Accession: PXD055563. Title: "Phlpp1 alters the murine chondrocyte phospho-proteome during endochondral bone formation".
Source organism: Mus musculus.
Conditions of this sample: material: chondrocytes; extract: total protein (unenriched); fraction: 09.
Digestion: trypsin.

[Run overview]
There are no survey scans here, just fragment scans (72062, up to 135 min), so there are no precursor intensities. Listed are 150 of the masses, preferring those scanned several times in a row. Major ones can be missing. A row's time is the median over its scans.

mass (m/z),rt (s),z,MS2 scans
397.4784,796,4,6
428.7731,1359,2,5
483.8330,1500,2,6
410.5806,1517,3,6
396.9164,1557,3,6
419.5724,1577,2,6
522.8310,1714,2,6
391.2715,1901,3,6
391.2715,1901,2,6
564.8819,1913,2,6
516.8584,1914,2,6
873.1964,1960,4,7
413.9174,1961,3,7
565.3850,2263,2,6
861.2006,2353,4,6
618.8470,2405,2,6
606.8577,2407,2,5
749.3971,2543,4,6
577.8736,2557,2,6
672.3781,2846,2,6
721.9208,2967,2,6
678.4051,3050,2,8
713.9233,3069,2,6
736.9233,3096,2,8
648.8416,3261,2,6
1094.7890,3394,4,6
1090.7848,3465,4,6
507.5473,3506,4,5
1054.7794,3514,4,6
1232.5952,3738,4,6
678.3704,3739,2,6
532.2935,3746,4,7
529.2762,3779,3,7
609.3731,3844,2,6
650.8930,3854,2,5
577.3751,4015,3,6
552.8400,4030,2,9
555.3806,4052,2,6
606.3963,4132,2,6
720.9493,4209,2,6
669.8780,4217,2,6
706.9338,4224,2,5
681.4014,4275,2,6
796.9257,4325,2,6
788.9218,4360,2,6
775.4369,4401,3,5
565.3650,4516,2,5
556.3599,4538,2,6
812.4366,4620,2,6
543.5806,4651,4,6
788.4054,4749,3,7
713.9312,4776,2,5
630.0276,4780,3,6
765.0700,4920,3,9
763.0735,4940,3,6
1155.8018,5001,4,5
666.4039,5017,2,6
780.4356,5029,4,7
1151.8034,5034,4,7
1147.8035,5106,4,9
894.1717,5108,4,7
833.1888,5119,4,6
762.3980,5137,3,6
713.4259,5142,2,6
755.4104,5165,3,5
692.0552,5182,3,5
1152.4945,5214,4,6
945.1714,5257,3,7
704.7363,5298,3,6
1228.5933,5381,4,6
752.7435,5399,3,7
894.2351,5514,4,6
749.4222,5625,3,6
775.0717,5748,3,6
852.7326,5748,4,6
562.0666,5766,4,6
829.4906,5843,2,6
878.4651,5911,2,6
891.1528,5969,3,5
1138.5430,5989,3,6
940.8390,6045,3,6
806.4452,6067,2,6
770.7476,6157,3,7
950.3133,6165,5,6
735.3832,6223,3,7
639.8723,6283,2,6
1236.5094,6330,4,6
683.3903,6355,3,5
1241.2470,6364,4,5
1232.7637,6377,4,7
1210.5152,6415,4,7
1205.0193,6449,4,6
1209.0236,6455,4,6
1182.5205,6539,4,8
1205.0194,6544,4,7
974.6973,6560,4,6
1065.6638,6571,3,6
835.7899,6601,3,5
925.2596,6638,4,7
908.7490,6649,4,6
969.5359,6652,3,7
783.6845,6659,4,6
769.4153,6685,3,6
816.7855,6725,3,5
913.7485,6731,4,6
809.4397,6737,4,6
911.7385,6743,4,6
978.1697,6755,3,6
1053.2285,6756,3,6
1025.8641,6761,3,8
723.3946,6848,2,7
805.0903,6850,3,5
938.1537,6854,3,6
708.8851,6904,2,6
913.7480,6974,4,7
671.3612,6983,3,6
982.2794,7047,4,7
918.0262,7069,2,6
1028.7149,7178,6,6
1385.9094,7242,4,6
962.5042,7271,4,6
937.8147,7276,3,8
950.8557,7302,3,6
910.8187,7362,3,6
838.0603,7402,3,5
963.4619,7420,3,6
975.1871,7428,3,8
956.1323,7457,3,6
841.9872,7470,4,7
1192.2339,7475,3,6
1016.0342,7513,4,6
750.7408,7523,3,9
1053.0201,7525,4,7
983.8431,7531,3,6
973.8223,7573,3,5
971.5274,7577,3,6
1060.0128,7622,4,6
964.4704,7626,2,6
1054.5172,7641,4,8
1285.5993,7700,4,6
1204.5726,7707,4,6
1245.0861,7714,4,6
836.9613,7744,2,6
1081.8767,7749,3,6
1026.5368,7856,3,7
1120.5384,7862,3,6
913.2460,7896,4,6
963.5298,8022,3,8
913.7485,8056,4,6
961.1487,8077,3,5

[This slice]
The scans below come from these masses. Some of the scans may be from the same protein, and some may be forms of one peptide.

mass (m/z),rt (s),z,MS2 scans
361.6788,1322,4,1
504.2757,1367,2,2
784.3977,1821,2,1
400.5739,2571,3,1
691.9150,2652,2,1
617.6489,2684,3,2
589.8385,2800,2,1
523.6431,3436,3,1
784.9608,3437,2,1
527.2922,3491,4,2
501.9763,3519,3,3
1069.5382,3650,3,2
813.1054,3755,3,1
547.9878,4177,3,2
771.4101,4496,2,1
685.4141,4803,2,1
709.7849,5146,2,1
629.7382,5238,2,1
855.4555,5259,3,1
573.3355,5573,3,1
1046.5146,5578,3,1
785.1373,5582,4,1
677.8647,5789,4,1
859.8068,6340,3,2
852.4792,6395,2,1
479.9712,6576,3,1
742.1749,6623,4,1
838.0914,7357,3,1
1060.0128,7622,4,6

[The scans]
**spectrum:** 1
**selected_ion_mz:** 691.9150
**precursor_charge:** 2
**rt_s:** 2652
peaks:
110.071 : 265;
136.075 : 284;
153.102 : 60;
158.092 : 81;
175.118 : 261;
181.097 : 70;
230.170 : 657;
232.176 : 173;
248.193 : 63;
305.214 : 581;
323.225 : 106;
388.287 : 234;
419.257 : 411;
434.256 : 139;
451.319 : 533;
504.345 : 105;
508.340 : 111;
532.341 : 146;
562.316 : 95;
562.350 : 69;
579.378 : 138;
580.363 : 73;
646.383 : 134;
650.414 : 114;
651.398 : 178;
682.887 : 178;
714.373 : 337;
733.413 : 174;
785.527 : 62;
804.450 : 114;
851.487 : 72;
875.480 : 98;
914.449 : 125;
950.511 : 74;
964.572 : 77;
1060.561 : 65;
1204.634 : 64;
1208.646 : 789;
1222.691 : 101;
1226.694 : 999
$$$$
Annotated peaks: y1 +K(+304.21) at 451.319, y2 +Q at 579.378, y3 +A at 650.414, y5 +NS at 851.487, y6 +L at 964.572, b1 +(+304.21)-N at 419.257, b2 +L at 532.341, b3 +N at 646.383, b4 +S at 733.413, b5 +A at 804.450, y2-17 at 562.350, a2 at 504.345, intact tag at 305.214
Top hit: (+304.21)-NLNSAQK(+304.21)
Reliability: high, 99%
Lower-ranked matches: none found
Source protein: Elongin-A (Eloa, Q8CB77)

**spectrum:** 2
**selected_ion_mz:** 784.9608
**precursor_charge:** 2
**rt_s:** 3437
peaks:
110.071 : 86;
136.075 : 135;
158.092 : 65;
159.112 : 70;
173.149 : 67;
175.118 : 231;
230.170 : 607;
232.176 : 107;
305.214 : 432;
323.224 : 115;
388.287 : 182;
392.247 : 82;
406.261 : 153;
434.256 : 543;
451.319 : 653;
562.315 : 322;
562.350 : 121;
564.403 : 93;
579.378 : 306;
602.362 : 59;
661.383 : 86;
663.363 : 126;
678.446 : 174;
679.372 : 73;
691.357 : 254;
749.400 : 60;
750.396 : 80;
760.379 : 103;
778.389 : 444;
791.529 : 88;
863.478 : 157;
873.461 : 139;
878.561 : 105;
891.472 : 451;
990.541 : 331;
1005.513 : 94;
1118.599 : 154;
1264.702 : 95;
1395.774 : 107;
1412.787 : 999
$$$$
Annotated peaks: y1 +K(+304.21) at 451.319, y2 +Q at 579.378, y3 +V at 678.446, y4 +L at 791.529, y5 +S at 878.561, b1 +(+304.21)-E at 434.256, b2 +Q at 562.315, b3 +E at 691.357, b4 +S at 778.389, b5 +L at 891.472, b6 +V at 990.541, b7 +Q at 1118.599, y2-17 at 562.350, b4-18 at 760.379, b5-18 at 873.461, a1 at 406.261, a3 at 663.363, a4 at 750.396, a5 at 863.478, intact tag at 305.214
Top hit: (+304.21)-EQESLVQK(+304.21)
Reliability: high, 99%
Lower-ranked matches: none found
Source protein: ATP-dependent RNA helicase DDX51 (Ddx51, Q6P9R1)

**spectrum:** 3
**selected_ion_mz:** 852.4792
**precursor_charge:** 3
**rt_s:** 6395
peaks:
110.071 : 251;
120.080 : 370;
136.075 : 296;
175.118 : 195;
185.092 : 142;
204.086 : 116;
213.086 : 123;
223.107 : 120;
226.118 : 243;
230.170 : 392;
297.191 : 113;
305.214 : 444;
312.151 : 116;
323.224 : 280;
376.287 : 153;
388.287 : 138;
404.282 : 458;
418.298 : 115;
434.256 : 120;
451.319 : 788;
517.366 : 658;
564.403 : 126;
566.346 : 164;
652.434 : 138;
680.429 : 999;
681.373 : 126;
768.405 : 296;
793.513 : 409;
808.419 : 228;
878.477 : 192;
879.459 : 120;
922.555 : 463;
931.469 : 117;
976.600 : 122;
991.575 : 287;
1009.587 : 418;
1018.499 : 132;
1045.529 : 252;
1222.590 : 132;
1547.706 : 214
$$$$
Annotated peaks: y1 +K(+304.21) at 451.319, y2 +L at 564.403, y6 at 976.600, b5 at 808.419, b6 +A at 879.459, intact tag at 305.214
Top hit: (+304.21)-MSGIDATTALSVGAPDVTLK(+304.21)
Reliability: fairly high, 90%
Lower-ranked matches: none found
Source protein: AHNAK nucleoprotein (Ahnak, E9Q616)

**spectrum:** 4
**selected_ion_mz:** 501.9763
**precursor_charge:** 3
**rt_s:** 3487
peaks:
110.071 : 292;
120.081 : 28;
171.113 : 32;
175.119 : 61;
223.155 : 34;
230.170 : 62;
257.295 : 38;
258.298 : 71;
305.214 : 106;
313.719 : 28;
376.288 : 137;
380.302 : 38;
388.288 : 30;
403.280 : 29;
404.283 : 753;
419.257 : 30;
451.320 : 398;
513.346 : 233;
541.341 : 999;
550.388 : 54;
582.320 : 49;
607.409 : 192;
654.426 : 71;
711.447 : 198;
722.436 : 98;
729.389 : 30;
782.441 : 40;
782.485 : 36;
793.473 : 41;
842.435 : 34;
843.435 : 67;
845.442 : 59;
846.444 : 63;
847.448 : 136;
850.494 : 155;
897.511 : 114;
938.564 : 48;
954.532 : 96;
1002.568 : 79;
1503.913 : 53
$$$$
Annotated peaks: y1 +K(+304.21) at 451.320, y2 +V at 550.388, y3 +G at 607.409, y4 +D at 722.436, y5 +A at 793.473, y6 +G at 850.494, b1 +(+304.21)-V at 404.283, b2 +H at 541.341, b3 +I at 654.426, b4 +G at 711.447, b5 +A at 782.485, b6 +D at 897.511, b7 +G at 954.532, a1 at 376.288, a2 at 513.346, prec at 1503.913, internal IG at 171.113, imm. H at 110.071, intact tag at 305.214
Top hit: (+304.21)-VHIGADGVK(+304.21)
Reliability: high, 99%
Lower-ranked matches: none found
Source protein: AHNAK nucleoprotein (Ahnak, E9Q616)

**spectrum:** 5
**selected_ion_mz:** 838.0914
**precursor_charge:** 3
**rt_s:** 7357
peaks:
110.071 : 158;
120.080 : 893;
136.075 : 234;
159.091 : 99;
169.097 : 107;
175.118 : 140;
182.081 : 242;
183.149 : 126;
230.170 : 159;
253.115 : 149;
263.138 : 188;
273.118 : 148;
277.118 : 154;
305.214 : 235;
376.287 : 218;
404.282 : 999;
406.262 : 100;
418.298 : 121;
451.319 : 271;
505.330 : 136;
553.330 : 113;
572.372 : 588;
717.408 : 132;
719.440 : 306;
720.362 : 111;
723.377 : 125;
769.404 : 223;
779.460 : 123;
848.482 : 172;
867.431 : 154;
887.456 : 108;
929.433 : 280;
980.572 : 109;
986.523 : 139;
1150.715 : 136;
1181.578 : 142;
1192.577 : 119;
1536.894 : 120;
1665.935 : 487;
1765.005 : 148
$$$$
Annotated peaks: y1 +R at 175.118, y8 at 887.456, y9 +V at 986.523, b4 at 720.362, b5 +F at 867.431, imm. H at 110.071, imm. F at 120.080, imm. W at 159.091, intact tag at 305.214
Top hit: (+304.21)-GWDGFVEFFHVQDLEGGIR
Reliability: fairly high, 90%
Lower-ranked matches: none found
Source protein: Induced myeloid leukemia cell differentiation protein Mcl-1 homolog (Mcl1, P97287)

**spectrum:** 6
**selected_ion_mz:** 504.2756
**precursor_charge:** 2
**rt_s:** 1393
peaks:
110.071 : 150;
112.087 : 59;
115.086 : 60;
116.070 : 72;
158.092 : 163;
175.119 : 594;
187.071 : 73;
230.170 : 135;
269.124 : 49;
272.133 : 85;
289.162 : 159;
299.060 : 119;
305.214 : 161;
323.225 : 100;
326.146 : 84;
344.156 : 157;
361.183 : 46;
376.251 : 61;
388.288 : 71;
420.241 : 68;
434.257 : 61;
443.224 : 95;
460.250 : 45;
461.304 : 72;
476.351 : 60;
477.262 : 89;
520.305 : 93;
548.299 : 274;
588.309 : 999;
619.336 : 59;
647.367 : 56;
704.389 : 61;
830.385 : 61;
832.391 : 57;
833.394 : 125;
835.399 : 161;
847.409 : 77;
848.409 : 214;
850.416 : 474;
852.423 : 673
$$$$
Annotated peaks: y1 +R at 175.119, y3 +GE at 361.183, y4 +V at 460.250, y6 +GA at 588.309, b1 +(+304.21)-D at 420.241, b2 +G at 477.262, b3 +A at 548.299, b4 +V at 647.367, b5 +G at 704.389, y1-17 at 158.092, y3-17 at 344.156, y4-17 at 443.224, a3 at 520.305, internal GE at 187.071, imm. R-17 at 112.087, intact tag at 305.214
Top hit: (+304.21)-DGAVGER
Reliability: high, 99%
Lower-ranked matches: none found
Source protein: Collagen alpha-2(V) chain (Col5a2, Q3U962)

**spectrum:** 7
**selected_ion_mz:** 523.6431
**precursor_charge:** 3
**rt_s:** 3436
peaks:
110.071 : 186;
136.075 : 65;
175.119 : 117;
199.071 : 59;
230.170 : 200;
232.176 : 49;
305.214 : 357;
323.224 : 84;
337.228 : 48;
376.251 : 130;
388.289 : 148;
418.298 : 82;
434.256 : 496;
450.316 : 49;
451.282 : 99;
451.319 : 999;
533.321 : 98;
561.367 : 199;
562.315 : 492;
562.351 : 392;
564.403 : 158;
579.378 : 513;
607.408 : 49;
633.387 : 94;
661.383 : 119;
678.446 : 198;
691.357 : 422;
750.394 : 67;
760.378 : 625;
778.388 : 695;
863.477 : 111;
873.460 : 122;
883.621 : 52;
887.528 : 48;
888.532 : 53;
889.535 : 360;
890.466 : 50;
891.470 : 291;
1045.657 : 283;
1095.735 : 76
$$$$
Same neutral mass as scan 2, in a different charge state and at about the same time. The peaks in common include that scan's b1, b2, b3, b4, b5, y1, y2 and y3.
Annotated peaks: y1 +K(+304.21) at 451.319, y2 +Q at 579.378, y3 +V at 678.446, b1 +(+304.21)-E at 434.256, b2 +Q at 562.315, b3 +E at 691.357, b4 +S at 778.388, b5 +L at 891.470, y2-18 at 561.367, y2-17 at 562.351, b4-18 at 760.378, b5-18 at 873.460, a4 at 750.394, a5 at 863.477, intact tag at 305.214
Top hit: (+304.21)-EQESLVQK(+304.21)
Reliability: high, 99%
Lower-ranked matches: none found
Source protein: ATP-dependent RNA helicase DDX51 (Ddx51, Q6P9R1)

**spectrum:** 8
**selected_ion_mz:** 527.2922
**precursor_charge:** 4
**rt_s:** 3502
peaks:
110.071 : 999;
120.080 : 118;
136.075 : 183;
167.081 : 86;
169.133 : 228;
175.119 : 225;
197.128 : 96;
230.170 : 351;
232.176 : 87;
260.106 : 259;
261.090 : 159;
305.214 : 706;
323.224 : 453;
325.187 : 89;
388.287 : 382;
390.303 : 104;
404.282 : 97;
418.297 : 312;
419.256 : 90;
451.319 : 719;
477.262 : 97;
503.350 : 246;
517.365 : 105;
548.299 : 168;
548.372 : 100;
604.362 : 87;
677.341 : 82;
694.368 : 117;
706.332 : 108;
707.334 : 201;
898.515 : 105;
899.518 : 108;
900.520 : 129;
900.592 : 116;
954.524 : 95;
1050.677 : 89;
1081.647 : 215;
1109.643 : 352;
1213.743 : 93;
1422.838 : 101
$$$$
Annotated peaks: -
Top hit: unidentified

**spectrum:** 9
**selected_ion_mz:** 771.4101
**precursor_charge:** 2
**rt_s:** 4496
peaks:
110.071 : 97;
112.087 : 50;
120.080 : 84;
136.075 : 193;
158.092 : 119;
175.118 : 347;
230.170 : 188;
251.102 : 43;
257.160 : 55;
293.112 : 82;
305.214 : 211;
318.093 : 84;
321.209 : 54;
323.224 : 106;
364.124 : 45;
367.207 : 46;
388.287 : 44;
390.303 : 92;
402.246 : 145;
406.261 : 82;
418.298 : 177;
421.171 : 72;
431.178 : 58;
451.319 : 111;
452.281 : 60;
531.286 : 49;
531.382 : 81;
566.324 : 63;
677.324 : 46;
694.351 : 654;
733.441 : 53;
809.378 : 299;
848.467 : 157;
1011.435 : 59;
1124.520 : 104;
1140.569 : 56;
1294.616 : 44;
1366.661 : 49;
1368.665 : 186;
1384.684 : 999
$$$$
Annotated peaks: y1 +R at 175.118, y3 +QV at 402.246, y4 +E at 531.286, y5 +Y at 694.351, y6 +D at 809.378, y8 +SD at 1011.435, y9 +L at 1124.520, b1 +(+304.21)-L at 418.298, b2 +L at 531.382, b4 +SD at 733.441, b5 +D at 848.467, b7 +YE at 1140.569, y1-17 at 158.092, y2-17 at 257.160, y5-17 at 677.324, a1 at 390.303, internal YE at 293.112, internal SDD at 318.093, internal YEQ at 421.171, internal LSDD at 431.178, imm. R-17 at 112.087, imm. Y at 136.075, intact tag at 305.214
Top hit: (+304.21)-LLSDDYEQVR
Reliability: high, 99%
Lower-ranked matches: none found
Source protein: Integrator complex subunit 4 (Ints4, Q8CIM8)

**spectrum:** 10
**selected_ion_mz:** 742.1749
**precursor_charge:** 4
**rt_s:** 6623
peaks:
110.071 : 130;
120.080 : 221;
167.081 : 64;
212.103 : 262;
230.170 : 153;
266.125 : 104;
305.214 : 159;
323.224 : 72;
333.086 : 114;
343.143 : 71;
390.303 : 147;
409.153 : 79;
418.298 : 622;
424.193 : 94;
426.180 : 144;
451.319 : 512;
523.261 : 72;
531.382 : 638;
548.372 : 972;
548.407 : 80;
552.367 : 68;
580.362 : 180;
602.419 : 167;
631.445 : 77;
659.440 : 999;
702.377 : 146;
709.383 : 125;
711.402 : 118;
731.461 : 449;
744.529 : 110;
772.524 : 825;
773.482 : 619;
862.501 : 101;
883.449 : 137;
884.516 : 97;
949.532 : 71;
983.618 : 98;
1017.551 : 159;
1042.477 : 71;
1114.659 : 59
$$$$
Annotated peaks: y1 +K(+304.21) at 451.319, y2 +P at 548.372, y4 +PQ at 773.482, b1 +(+304.21)-L at 418.298, b2 +L at 531.382, b3 +Q at 659.440, b4 +L at 772.524, b6 +PN at 983.618, b7 +M at 1114.659, y5-17 at 884.516, a1 at 390.303, a3 at 631.445, a4 at 744.529, internal PN at 212.103, internal HQ at 266.125, internal PNM at 343.143, internal SAHQ at 424.193, imm. H at 110.071, intact tag at 305.214
Top hit: (+304.21)-LLQLPNMTVENIVSAHQPQPK(+304.21)
Reliability: fairly high, 90%
Lower-ranked matches: none found
Source protein: Ubiquitin-associated protein 2 (Ubap2, Q91VX2)
Another precursor seems to contribute: (+304.21)-LLAEMSSFC(+57.02)GDMEK(+304.21), charge 3, m/z 742.71; its peaks: y2 at 580.362, b3 at 602.419, y3 at 711.402, b4 at 731.461, b5 at 862.501, y5 at 883.449, b6 at 949.532

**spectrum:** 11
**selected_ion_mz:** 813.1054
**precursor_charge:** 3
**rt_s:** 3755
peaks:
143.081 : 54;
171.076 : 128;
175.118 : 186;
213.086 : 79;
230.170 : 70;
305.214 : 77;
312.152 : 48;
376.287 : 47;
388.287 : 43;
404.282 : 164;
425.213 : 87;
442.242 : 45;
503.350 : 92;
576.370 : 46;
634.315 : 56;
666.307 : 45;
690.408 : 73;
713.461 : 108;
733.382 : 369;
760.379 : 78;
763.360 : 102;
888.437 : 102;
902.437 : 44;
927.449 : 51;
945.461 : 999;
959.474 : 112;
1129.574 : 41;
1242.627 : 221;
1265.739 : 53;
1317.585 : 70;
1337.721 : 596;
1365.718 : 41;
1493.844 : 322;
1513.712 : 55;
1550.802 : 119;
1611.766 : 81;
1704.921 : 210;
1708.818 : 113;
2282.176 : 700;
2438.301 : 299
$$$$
Annotated peaks: y1 +R at 175.118, y6 at 634.315, y7 +V at 733.382, y9 +PD at 945.461, y13 at 1317.585, y15 +PV at 1513.712, b1 +(+304.21)-V at 404.282, b2 +V at 503.350, b14 at 1704.921, y9-18 at 927.449, y19-17^2+ at 959.474, b4-17 at 713.461, a1 at 376.287, internal DP at 213.086, internal PDV at 312.152, intact tag at 305.214
Top hit: (+304.21)-VVARPPPVGAEDPDVTASAER
Reliability: fairly high, 90%
Lower-ranked matches: none found
Source protein: Induced myeloid leukemia cell differentiation protein Mcl-1 homolog (Mcl1, P97287)

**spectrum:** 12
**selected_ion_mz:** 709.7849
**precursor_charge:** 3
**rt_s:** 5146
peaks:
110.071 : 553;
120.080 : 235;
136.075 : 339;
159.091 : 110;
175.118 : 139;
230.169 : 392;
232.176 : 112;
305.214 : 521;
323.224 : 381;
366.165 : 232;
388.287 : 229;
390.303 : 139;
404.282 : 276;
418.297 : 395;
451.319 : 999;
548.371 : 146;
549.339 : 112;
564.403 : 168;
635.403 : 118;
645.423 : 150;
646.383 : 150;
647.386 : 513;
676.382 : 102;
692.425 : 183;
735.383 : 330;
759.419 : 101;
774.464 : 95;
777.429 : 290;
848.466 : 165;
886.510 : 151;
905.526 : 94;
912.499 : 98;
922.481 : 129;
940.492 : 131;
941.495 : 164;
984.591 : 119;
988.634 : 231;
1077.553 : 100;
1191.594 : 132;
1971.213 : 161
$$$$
Annotated peaks: y1 +K(+304.21) at 451.319, y2 +I at 564.403, y6 at 988.634, b1 +(+304.21)-L at 418.297, b2 +M at 549.339, a1 at 390.303, intact tag at 305.214
Top hit: (+304.21)-LMASK(+304.21)PVEVIK(+304.21)
Reliability: high, 99%
Lower-ranked matches: none found
Source protein: Integrator complex subunit 4 (Ints4, Q8CIM8)

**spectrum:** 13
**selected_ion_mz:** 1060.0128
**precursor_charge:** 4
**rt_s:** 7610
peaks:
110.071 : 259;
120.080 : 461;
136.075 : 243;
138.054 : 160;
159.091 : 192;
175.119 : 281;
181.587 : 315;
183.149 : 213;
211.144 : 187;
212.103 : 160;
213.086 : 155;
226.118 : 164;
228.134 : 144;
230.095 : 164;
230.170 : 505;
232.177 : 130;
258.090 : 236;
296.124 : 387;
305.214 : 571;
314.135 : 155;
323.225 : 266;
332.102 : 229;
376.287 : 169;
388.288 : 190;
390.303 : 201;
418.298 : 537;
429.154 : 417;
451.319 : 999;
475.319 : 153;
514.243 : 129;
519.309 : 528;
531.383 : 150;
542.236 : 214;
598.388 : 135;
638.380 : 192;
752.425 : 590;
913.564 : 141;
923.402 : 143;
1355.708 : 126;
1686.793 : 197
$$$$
Annotated peaks: -
Top hit: not identified

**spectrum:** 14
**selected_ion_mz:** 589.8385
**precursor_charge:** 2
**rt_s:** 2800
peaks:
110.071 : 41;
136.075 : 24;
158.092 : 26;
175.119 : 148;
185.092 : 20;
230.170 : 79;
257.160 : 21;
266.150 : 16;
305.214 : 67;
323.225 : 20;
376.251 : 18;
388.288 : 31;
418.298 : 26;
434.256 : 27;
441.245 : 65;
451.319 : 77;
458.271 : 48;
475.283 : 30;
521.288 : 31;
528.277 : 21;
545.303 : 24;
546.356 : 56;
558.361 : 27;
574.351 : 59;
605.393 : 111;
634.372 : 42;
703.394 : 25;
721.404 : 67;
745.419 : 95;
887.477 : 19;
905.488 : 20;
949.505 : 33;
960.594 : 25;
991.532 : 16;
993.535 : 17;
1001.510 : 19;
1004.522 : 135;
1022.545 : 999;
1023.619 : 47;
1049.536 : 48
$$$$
Annotated peaks: y1 +R at 175.119, y4 +PSV at 458.271, y5 +S at 545.303, y7 +SL at 745.419, b1 +(+304.21)-E at 434.256, b2 +S at 521.288, b3 +L at 634.372, b4 +S at 721.404, b6 +PS at 905.488, y1-17 at 158.092, y2-17 at 257.160, y4-17 at 441.245, y5-17 at 528.277, b4-18 at 703.394, b6-18 at 887.477, intact tag at 305.214
Top hit: (+304.21)-ESLSPSVR
Reliability: high, 99%
Lower-ranked matches: none found
Source protein: Coiled-coil and C2 domain-containing protein 1B (Cc2d1b, Q8BRN9)

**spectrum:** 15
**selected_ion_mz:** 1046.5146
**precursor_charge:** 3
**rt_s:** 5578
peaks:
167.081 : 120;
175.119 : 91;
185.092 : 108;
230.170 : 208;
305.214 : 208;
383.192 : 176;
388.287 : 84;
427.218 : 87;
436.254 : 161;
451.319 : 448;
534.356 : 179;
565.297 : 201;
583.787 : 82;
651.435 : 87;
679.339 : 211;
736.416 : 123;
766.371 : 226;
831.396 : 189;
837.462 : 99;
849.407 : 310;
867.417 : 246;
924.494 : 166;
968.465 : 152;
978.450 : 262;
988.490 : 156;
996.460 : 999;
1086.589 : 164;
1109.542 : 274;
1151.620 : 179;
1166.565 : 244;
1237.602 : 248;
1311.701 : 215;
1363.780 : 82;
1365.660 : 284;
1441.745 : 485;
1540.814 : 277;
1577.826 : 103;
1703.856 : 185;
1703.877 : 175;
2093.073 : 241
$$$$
Annotated peaks: y1 +K(+304.21) at 451.319, y6 at 988.490, b1 +(+304.21)-M at 436.254, b2 +E at 565.297, b4 +GG at 679.339, b5 +S at 766.371, b6 +T at 867.417, b7 +E at 996.460, b8 +I at 1109.542, b9 +G at 1166.565, b10 +A at 1237.602, b11 +Q at 1365.660, y2-64 at 534.356, y4-64 at 736.416, y5-64 at 837.462, y6-64 at 924.494, y9-64 at 1151.620, y13-64 at 1577.826, b6-18 at 849.407, b7-18 at 978.450, a7 at 968.465, internal PS-18 at 167.081, internal PS at 185.092, internal PSLE at 427.218, intact tag at 305.214
Top hit: (+304.21)-MEGGSTEIGAQMPSLEGGLSTSDM(+15.99)K(+304.21)
Reliability: high, 98%
Lower-ranked matches: none found
Source protein: AHNAK nucleoprotein (Ahnak, E9Q616)

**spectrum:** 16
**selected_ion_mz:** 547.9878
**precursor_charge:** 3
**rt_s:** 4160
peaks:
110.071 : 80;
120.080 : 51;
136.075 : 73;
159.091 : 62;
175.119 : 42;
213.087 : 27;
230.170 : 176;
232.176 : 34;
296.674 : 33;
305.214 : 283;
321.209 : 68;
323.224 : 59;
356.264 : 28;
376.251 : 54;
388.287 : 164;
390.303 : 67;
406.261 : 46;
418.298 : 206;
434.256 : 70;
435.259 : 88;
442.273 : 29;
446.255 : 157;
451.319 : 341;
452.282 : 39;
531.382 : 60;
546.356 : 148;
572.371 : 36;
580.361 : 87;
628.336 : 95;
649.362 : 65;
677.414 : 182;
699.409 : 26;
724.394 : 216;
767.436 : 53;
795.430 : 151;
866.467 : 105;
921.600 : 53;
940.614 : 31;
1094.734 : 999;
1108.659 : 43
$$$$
Annotated peaks: y1 +K(+304.21) at 451.319, y2 +E at 580.361, y3 +P at 677.414, b1 +(+304.21)-F at 452.282, b5 at 724.394, b6 +A at 795.430, b7 +A at 866.467, b4-18 at 649.362, a6 at 767.436, imm. F at 120.080, intact tag at 305.214
Top hit: (+304.21)-FGTGGAAVPEK(+304.21)
Reliability: high, 99%
Lower-ranked matches: none found
Source protein: Elongin-A (Eloa, Q8CB77)

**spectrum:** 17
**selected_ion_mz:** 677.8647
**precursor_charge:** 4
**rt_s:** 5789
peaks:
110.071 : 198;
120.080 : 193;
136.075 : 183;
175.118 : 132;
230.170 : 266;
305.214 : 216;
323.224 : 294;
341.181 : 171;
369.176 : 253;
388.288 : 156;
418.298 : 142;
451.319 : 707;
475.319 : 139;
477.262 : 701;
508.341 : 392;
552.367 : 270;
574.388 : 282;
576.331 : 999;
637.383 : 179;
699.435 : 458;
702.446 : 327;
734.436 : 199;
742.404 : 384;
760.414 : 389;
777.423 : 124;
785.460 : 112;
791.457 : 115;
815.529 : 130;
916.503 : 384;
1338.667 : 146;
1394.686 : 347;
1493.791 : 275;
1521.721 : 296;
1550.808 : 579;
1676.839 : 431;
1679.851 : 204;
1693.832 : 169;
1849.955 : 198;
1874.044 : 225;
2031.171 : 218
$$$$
Annotated peaks: y1 +K(+304.21) at 451.319, y2 +G at 508.341, y3 +E at 637.383, y4 +P at 734.436, y5 +G at 791.457, y11 at 1493.791, y12 +G at 1550.808, y13 +E at 1679.851, y15 +GL at 1849.955, b2 +(+304.21)-GD at 477.262, b3 +V at 576.331, b5 +PS at 760.414, b7 +VG at 916.503, b14 at 1676.839, b5-18 at 742.404, internal PSVG at 341.181, intact tag at 305.214
Top hit: (+304.21)-GDVPSVGLEGPNIDLQGPEGK(+304.21) + a sodium ion in place of a proton (+21.982 Da) (site open)
Reliability: fairly high, 90%
Lower-ranked matches: none found
Source protein: AHNAK nucleoprotein (Ahnak, E9Q616)

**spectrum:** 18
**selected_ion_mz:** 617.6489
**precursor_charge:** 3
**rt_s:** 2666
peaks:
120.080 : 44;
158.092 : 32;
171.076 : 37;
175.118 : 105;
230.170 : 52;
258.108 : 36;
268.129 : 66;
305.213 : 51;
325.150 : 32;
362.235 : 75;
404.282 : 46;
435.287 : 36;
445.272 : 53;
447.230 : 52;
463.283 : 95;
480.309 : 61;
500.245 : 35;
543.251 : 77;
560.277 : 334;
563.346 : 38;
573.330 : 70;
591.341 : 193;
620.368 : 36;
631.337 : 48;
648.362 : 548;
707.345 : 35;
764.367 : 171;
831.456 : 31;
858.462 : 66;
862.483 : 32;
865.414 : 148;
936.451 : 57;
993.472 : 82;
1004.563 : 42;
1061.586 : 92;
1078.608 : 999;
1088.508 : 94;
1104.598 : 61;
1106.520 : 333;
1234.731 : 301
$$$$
Annotated peaks: y1 +R at 175.118, y5 at 447.230, y6 +P(+15.99) at 560.277, y7 +F at 707.345, y8 +G at 764.367, y9 +T at 865.414, y10 +A at 936.451, y11 +G at 993.472, y12 +P(+15.99) at 1106.520, b1 +(+304.21)-G at 362.235, b2 +T at 463.283, b3 +Q at 591.341, b4 +G at 648.362, b6 +PP(+15.99) at 858.462, y1-17 at 158.092, y6-17 at 543.251, y12-18 at 1088.508, b2-18 at 445.272, b3-18 at 573.330, b4-17 at 631.337, a2 at 435.287, a3 at 563.346, a4 at 620.368, internal P(+15.99)G at 171.076, internal P(+15.99)GS at 258.108, internal GPP(+15.99) at 268.129, internal GPP(+15.99)G at 325.150, imm. F at 120.080, intact tag at 305.213
Top hit: (+304.21)-GTQGPP(+15.99)GATGFP(+15.99)GSAGR
Reliability: fairly high, 90%
Lower-ranked matches: none found
Source protein: Collagen alpha-2(V) chain (Col5a2, Q3U962)

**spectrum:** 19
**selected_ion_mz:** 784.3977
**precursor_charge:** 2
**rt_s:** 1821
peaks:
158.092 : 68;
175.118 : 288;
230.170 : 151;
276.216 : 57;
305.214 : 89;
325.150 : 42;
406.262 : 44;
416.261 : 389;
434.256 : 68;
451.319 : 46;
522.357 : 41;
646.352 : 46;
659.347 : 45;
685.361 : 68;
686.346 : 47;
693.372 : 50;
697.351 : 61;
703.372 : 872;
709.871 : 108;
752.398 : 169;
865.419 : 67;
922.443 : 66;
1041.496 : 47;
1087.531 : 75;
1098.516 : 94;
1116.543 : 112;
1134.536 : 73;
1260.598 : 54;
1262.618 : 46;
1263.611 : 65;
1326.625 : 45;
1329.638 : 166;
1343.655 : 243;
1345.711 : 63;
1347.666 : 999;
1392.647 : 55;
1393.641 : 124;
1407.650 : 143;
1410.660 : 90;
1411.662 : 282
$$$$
Annotated peaks: y1 +R at 175.118, y6 at 646.352, y7 +G at 703.372, y12 at 1134.536, b1 +(+304.21)-E at 434.256, b4 +STA at 693.372, b6 +GD at 865.419, b7 +G at 922.443, y1-17 at 158.092, y7-18 at 685.361, y7-17 at 686.346, a1 at 406.262, intact tag at 305.214
Top hit: (+304.21)-ESTAGDGPSTVSR
Reliability: fairly high, 90%
Lower-ranked matches: none found
Source protein: Ubiquitin-associated protein 2 (Ubap2, Q91VX2)

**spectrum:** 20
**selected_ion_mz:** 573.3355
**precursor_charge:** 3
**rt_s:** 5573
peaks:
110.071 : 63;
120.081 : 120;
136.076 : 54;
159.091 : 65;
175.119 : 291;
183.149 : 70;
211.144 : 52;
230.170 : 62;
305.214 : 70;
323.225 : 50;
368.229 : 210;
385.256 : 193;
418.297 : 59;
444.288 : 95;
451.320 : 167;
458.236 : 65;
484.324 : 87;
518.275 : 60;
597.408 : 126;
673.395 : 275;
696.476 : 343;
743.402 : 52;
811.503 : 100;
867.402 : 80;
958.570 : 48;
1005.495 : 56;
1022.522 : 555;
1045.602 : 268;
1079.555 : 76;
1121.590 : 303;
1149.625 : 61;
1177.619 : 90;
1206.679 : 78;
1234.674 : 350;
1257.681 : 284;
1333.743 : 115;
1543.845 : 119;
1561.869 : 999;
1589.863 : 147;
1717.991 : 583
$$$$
Annotated peaks: y1 +R at 175.119, y3 +PL at 385.256, y4 +V at 484.324, y5 +L at 597.408, y6 +V at 696.476, y7 +D at 811.503, y8 +F at 958.570, y9 +S at 1045.602, y11 +PD at 1257.681, b3 +(+304.21)-RPD at 673.395, b6 +SFD at 1022.522, b7 +V at 1121.590, b8 +L at 1234.674, b9 +V at 1333.743, y3-17 at 368.229, b4-17 at 743.402, b6-17 at 1005.495, a8 at 1206.679, prec at 1717.991, internal PL-28 at 183.149, internal PL at 211.144, imm. F at 120.081, intact tag at 305.214
Top hit: (+304.21)-RPDSFDVLVPLR
Reliability: high, 99%
Lower-ranked matches: none found
Source protein: Inositol 1,4,5-trisphosphate receptor-interacting protein-like 2 (Itpripl2, Q3UV16)

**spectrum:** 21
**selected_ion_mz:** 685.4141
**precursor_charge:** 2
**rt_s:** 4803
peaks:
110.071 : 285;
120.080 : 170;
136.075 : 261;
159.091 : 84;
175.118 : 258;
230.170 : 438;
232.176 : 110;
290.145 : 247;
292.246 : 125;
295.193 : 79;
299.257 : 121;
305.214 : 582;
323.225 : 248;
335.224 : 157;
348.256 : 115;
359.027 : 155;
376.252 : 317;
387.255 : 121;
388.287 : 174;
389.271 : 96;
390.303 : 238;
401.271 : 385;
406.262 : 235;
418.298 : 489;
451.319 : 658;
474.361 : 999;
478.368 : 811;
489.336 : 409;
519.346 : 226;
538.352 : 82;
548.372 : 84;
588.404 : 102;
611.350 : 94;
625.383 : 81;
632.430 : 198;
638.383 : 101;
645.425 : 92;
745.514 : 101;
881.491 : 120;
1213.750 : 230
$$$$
Annotated peaks: y1 +K(+304.21) at 451.319, y5 at 881.491, b1 +(+304.21)-I at 418.298, b2 +A at 489.336, a1 at 390.303, intact tag at 305.214
Top hit: (+304.21)-IAPMMAK(+304.21)
Reliability: fairly high, 90%
Lower-ranked matches: none found
Source protein: Elongin-A (Eloa, Q8CB77)

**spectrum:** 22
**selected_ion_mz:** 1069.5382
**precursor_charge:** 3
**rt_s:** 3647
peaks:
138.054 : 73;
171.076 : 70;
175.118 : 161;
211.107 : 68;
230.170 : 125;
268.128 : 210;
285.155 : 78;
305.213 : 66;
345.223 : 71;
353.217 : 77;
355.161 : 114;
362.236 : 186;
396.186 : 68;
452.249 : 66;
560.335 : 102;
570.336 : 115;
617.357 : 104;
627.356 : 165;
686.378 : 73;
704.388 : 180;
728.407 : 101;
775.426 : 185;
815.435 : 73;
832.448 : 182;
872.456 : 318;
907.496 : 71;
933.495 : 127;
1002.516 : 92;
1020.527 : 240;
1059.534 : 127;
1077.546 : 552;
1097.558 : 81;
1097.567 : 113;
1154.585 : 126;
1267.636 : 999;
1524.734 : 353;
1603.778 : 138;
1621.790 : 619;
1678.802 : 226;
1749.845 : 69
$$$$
Annotated peaks: y1 +R at 175.118, y3 +GI at 345.223, y5 +PQ at 570.336, y6 +G at 627.356, y7 +T at 728.407, y8 +S at 815.435, y9 +G at 872.456, y11 +PQ at 1097.567, y12 +G at 1154.585, y13 +P(+15.99) at 1267.636, y16 +P(+15.99)GS at 1524.734, y17 +P at 1621.790, y18 +G at 1678.802, y19 +A at 1749.845, b1 +(+304.21)-G at 362.236, b3 +PT at 560.335, b4 +G at 617.357, b5 +S at 704.388, b6 +A at 775.426, b7 +G at 832.448, b8 +T at 933.495, b9 +S at 1020.527, b10 +G at 1077.546, y17-18 at 1603.778, b5-18 at 686.378, b9-18 at 1002.516, b10-18 at 1059.534, internal P(+15.99)G at 171.076, internal PP(+15.99) at 211.107, internal GPP(+15.99) at 268.128, internal SGPP(+15.99) at 355.161, internal P(+15.99)GPQ at 396.186, internal PP(+15.99)GLA at 452.249, intact tag at 305.213
Top hit: (+304.21)-GPTGSAGTSGPP(+15.99)GLAGPP(+15.99)GSP(+15.99)GPQGSTGPQGIR
Reliability: medium, 70%
Lower-ranked matches: none found
Source protein: Collagen alpha-2(V) chain (Col5a2, Q3U962), if the peptide is right

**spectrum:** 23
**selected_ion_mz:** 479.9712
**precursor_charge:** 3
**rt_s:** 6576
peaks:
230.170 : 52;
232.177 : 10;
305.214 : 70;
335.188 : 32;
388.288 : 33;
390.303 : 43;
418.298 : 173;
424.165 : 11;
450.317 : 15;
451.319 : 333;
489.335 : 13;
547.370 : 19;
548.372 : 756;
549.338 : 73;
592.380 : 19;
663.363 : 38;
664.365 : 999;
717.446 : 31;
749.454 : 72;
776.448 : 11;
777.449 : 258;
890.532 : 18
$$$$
Annotated peaks: y1 +K(+304.21) at 451.319, y2 +P at 548.372, b1 +(+304.21)-L at 418.298, b2 +M at 549.338, b3 +D at 664.365, b4 +L at 777.449, b5 +L at 890.532, a1 at 390.303, a4 at 749.454, intact tag at 305.214
Top hit: (+304.21)-LMDLLPK(+304.21)
Reliability: high, 99%
Lower-ranked matches: none found
Source protein: Cleavage and polyadenylation specificity factor subunit 6 (Cpsf6, Q6NVF9)

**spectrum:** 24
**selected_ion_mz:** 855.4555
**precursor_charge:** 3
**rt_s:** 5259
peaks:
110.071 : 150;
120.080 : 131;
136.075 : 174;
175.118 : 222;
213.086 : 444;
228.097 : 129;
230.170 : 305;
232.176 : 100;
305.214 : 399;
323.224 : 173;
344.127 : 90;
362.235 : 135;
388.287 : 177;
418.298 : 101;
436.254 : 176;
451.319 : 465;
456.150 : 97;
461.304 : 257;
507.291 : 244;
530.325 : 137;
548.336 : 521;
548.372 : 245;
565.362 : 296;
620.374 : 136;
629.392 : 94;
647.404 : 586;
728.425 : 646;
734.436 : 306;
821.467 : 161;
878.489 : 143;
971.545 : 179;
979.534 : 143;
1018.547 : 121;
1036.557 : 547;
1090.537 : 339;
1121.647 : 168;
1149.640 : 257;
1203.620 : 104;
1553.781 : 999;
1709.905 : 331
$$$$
Annotated peaks: y1 +K(+304.21) at 451.319, y2 +N at 565.362, y3 +Y at 728.425, y6 +GSV at 971.545, b1 +(+304.21)-G at 362.235, b2 +V at 461.304, b3 +S at 548.336, b4 +V at 647.404, b5 +S at 734.436, b6 +S at 821.467, b7 +G at 878.489, b8 +T at 979.534, b9 +G at 1036.557, b10 +L at 1149.640, b3-18 at 530.325, b4-18 at 629.392, b9-18 at 1018.547, a10 at 1121.647, internal PD at 213.086, internal PDM at 344.127, imm. Y at 136.075, intact tag at 305.214
Top hit: (+304.21)-GVSVSSGTGLPDMTGSVYNK(+304.21)
Reliability: high, 99%
Lower-ranked matches: none found
Source protein: Ubiquitin-associated protein 2 (Ubap2, Q91VX2)

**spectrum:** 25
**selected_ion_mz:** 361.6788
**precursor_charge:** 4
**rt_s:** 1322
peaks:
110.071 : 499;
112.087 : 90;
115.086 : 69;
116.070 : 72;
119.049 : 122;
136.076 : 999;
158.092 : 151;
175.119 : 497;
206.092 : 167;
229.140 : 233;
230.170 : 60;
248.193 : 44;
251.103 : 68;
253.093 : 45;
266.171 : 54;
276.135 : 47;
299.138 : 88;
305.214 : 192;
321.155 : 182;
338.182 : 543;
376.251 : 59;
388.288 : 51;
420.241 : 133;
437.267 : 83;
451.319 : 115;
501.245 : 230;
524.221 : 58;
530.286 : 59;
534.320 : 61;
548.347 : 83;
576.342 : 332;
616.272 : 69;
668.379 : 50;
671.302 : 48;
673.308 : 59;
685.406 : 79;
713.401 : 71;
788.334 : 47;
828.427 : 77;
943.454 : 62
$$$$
Annotated peaks: y1 +R at 175.119, y2 +Y at 338.182, y3 +Y at 501.245, y4 +D at 616.272, b1 +(+304.21)-D at 420.241, b2 +R at 576.342, b3 +H at 713.401, b4 +D at 828.427, b5 +D at 943.454, y1-17 at 158.092, y2-17 at 321.155, a2 at 548.347, a3 at 685.406, internal HD at 253.093, internal RHDD at 524.221, imm. H at 110.071, imm. R-17 at 112.087, imm. Y at 136.076, intact tag at 305.214
Top hit: (+304.21)-DRHDDYYR
Reliability: high, 99%
Lower-ranked matches: none found
Source protein: Cleavage and polyadenylation specificity factor subunit 6 (Cpsf6, Q6NVF9)

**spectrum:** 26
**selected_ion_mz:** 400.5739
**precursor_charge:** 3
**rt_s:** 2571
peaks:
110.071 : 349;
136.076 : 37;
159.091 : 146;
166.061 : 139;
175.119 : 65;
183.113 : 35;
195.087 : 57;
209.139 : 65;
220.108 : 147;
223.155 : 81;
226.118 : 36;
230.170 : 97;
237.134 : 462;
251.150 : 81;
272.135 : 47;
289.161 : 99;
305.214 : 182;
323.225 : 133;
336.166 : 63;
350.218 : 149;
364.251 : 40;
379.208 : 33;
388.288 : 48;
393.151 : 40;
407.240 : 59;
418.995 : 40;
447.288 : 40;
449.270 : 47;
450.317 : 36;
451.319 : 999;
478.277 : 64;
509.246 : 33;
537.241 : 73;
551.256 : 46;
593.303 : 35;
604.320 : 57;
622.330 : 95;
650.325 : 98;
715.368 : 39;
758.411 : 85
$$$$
Against scan 4, this peptide measures about 304.21 Da lighter. The peaks in common include that scan's y1. Shifted by that mass: scan 4's b2 to 237.134, b3 to 350.218, b4 to 407.240, b5 to 478.277, b6 to 593.303.
Annotated peaks: y1 +K(+304.21) at 451.319, b2 +VH at 237.134, b3 +I at 350.218, b4 +G at 407.240, b5 +A at 478.277, b6 +D at 593.303, b7 +G at 650.325, a2 at 209.139, a7 at 622.330, internal HI-28 at 223.155, internal HI at 251.150, internal HIGA at 379.208, imm. H at 110.071, intact tag at 305.214
Top hit: VHIGADGVK(+304.21)
Reliability: high, 99%
Lower-ranked matches: none found
Source protein: AHNAK nucleoprotein (Ahnak, E9Q616)

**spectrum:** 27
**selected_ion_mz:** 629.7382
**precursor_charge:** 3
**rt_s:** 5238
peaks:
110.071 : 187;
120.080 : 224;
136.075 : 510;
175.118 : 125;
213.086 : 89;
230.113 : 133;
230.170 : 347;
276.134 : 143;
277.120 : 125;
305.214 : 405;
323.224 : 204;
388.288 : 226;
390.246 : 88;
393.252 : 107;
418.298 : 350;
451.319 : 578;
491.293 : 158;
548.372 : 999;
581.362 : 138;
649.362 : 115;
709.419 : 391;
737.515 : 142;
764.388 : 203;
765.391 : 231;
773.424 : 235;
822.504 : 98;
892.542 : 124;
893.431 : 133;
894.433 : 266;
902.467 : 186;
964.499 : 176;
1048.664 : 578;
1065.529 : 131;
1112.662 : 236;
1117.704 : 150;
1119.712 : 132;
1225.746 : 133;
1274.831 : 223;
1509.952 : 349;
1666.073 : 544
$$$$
Annotated peaks: y1 +K(+304.21) at 451.319, y2 +P at 548.372, b1 +(+304.21)-K(+304.21) at 737.515, b4 +LM(+15.99)D at 1112.662, b5 +L at 1225.746, b4-64 at 1048.664, b6-64 at 1274.831, intact tag at 305.214
Top hit: (+304.21)-K(+304.21)LM(+15.99)DLLPK(+304.21) at M+1
Reliability: high, 99%
Lower-ranked matches: none found
Source protein: Cleavage and polyadenylation specificity factor subunit 6 (Cpsf6, Q6NVF9)

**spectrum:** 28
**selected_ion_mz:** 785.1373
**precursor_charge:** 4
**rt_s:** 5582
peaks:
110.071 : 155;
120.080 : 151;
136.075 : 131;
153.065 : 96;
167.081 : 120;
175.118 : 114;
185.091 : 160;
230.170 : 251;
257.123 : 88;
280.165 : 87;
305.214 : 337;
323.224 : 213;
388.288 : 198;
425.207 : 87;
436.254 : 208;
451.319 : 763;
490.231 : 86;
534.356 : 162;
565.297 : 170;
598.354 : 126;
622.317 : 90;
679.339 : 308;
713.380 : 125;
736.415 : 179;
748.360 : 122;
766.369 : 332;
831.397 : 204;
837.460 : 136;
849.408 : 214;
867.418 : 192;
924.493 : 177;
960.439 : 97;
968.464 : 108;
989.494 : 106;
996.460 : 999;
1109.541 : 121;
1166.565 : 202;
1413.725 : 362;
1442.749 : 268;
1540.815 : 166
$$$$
The same neutral mass as scan 15, in a different charge state and at about the same time. Shared peaks include that scan's b2, b4, b5, b6, b7, b8, b9 and y1.
Annotated peaks: y1 +K(+304.21) at 451.319, y2 +M(+15.99) at 598.354, y3 +D at 713.380, b1 +(+304.21)-M at 436.254, b2 +E at 565.297, b3 +G at 622.317, b4 +G at 679.339, b5 +S at 766.369, b6 +T at 867.418, b7 +E at 996.460, b8 +I at 1109.541, b9 +G at 1166.565, y2-64 at 534.356, y4-64 at 736.415, y5-64 at 837.460, y6-64 at 924.493, b5-18 at 748.360, b6-18 at 849.408, a7 at 968.464, internal PS-18 at 167.081, internal PS at 185.091, internal GAQ at 257.123, intact tag at 305.214
Top hit: (+304.21)-MEGGSTEIGAQMPSLEGGLSTSDM(+15.99)K(+304.21)
Reliability: high, 99%
Lower-ranked matches: none found
Source protein: AHNAK nucleoprotein (Ahnak, E9Q616)

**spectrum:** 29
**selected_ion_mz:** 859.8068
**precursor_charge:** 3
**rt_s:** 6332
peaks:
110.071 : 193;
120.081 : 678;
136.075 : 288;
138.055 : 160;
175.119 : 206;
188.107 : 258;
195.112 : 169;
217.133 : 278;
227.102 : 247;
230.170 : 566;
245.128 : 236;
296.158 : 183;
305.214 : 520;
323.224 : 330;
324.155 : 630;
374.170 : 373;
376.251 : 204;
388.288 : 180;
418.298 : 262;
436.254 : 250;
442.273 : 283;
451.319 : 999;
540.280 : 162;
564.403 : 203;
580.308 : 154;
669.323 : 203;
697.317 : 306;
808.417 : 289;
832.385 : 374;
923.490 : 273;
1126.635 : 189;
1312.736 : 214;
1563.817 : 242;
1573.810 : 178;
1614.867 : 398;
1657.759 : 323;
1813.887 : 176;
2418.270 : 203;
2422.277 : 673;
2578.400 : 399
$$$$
Annotated peaks: y1 +K(+304.21) at 451.319, y2 +L at 564.403, y8 at 1126.635, y10 +SV at 1312.736, b1 +(+304.21)-M at 436.254, b3 +SG at 580.308, b5 +ID at 808.417, b16 at 1813.887, intact tag at 305.214
Top hit: (+304.21)-MSGIDATTALSVGAPDVTLK(+304.21), carrying a sodium ion in place of a proton (+21.982 Da) at an undetermined site
Reliability: low, 40%
Lower-ranked matches: none found
Source protein: AHNAK nucleoprotein (Ahnak, E9Q616), if the peptide is right

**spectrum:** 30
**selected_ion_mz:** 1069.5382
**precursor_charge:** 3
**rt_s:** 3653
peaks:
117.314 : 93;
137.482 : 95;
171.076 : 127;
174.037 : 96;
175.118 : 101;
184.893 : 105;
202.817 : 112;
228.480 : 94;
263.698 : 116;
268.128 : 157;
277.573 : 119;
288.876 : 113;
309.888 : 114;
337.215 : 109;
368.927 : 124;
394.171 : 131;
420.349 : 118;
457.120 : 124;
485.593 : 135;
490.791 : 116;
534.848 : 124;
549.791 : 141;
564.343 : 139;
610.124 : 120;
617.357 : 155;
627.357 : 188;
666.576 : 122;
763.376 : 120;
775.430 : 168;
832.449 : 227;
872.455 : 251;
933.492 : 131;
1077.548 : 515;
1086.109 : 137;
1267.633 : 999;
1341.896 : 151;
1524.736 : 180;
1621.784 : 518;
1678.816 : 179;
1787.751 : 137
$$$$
Annotated peaks: y1 +R at 175.118, y6 at 627.357, y9 +GST at 872.455, y13 at 1267.633, y16 +P(+15.99)GS at 1524.736, y17 +P at 1621.784, y18 +G at 1678.816, b4 at 617.357, b6 +SA at 775.430, b7 +G at 832.449, b8 +T at 933.492, b10 +SG at 1077.548, internal P(+15.99)G at 171.076, internal GPP(+15.99) at 268.128
Top hit: (+304.21)-GPTGSAGTSGPP(+15.99)GLAGPP(+15.99)GSP(+15.99)GPQGSTGPQGIR
Reliability: very low, 35%
Lower-ranked matches: none found
Source protein: Collagen alpha-2(V) chain (Col5a2, Q3U962), if the peptide is right

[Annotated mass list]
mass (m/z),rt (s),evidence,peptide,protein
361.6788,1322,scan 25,(+304.21)-DRHDDYYR,Cpsf6
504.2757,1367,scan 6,(+304.21)-DGAVGER,Col5a2
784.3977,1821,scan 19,(+304.21)-ESTAGDGPSTVSR,Ubap2
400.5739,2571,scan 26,VHIGADGVK(+304.21),Ahnak
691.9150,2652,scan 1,(+304.21)-NLNSAQK(+304.21),Eloa
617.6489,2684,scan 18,(+304.21)-GTQGPP(+15.99)GATGFP(+15.99)GSAGR,Col5a2
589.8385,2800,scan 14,(+304.21)-ESLSPSVR,Cc2d1b
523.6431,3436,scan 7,(+304.21)-EQESLVQK(+304.21),Ddx51
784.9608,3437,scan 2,(+304.21)-EQESLVQK(+304.21),Ddx51
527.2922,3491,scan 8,unlabelled,-
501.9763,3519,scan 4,(+304.21)-VHIGADGVK(+304.21),Ahnak
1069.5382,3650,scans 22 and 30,(+304.21)-GPTGSAGTSGPP(+15.99)GLAGPP(+15.99)GSP(+15.99)GPQGSTGPQGIR (uncertain),"Col5a2, if the peptide is right"
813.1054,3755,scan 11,(+304.21)-VVARPPPVGAEDPDVTASAER,Mcl1
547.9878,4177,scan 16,(+304.21)-FGTGGAAVPEK(+304.21),Eloa
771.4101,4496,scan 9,(+304.21)-LLSDDYEQVR,Ints4
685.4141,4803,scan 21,(+304.21)-IAPMMAK(+304.21),Eloa
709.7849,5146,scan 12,(+304.21)-LMASK(+304.21)PVEVIK(+304.21),Ints4
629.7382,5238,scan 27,(+304.21)-K(+304.21)LM(+15.99)DLLPK(+304.21) at M+1,Cpsf6
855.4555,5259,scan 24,(+304.21)-GVSVSSGTGLPDMTGSVYNK(+304.21),Ubap2
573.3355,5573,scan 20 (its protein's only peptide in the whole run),(+304.21)-RPDSFDVLVPLR,Itpripl2 (rests on one peptide)
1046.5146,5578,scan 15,(+304.21)-MEGGSTEIGAQMPSLEGGLSTSDM(+15.99)K(+304.21),Ahnak
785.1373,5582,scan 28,(+304.21)-MEGGSTEIGAQMPSLEGGLSTSDM(+15.99)K(+304.21),Ahnak
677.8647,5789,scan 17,(+304.21)-GDVPSVGLEGPNIDLQGPEGK(+304.21) with a sodium ion in place of a proton (+21.982 Da); the site is not settled,Ahnak
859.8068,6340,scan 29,(+304.21)-MSGIDATTALSVGAPDVTLK(+304.21) with a sodium ion in place of a proton (+21.982 Da); the site is not settled (only a guess),"Ahnak, if the peptide is right"
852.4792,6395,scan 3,(+304.21)-MSGIDATTALSVGAPDVTLK(+304.21),Ahnak
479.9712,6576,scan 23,(+304.21)-LMDLLPK(+304.21),Cpsf6
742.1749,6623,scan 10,(+304.21)-LLQLPNMTVENIVSAHQPQPK(+304.21),Ubap2
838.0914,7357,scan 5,(+304.21)-GWDGFVEFFHVQDLEGGIR,Mcl1
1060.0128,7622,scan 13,unlabelled,-

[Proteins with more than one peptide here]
- Scans 1, 16 and 21: 3 peptides of Elongin-A (Eloa, Q8CB77). These scans cover residues 443-449, 682-692 and 755-761 of its 773 residues.
- Scans 3, 4, 15, 17, 26 and 28: 4 peptides of AHNAK nucleoprotein (Ahnak, E9Q616). These scans cover residues 4990-5010, 5028-5052 and 5118-5146 of its 5656 residues. Scan 29 may belong here too.
- Scans 5 and 11: 2 peptides of Induced myeloid leukemia cell differentiation protein Mcl-1 homolog (Mcl1, P97287). These scans cover residues 56-76 and 292-310 of its 331 residues.
- Scans 6 and 18: 2 peptides of Collagen alpha-2(V) chain (Col5a2, Q3U962). These scans cover residues 898-914 and 1059-1065 of its 1497 residues. Scans 22 and 30 may belong here too.
- Scans 9 and 12: 2 peptides of Integrator complex subunit 4 (Ints4, Q8CIM8). These scans cover residues 241-250 and 788-798 of its 964 residues.
- Scans 10, 19 and 24: 3 peptides of Ubiquitin-associated protein 2 (Ubap2, Q91VX2). These scans cover residues 468-501 and 1016-1035 of its 1132 residues.
- Scans 23, 25 and 27: 3 peptides of Cleavage and polyadenylation specificity factor subunit 6 (Cpsf6, Q6NVF9). These scans cover residues 139-146 and 515-522 of its 551 residues.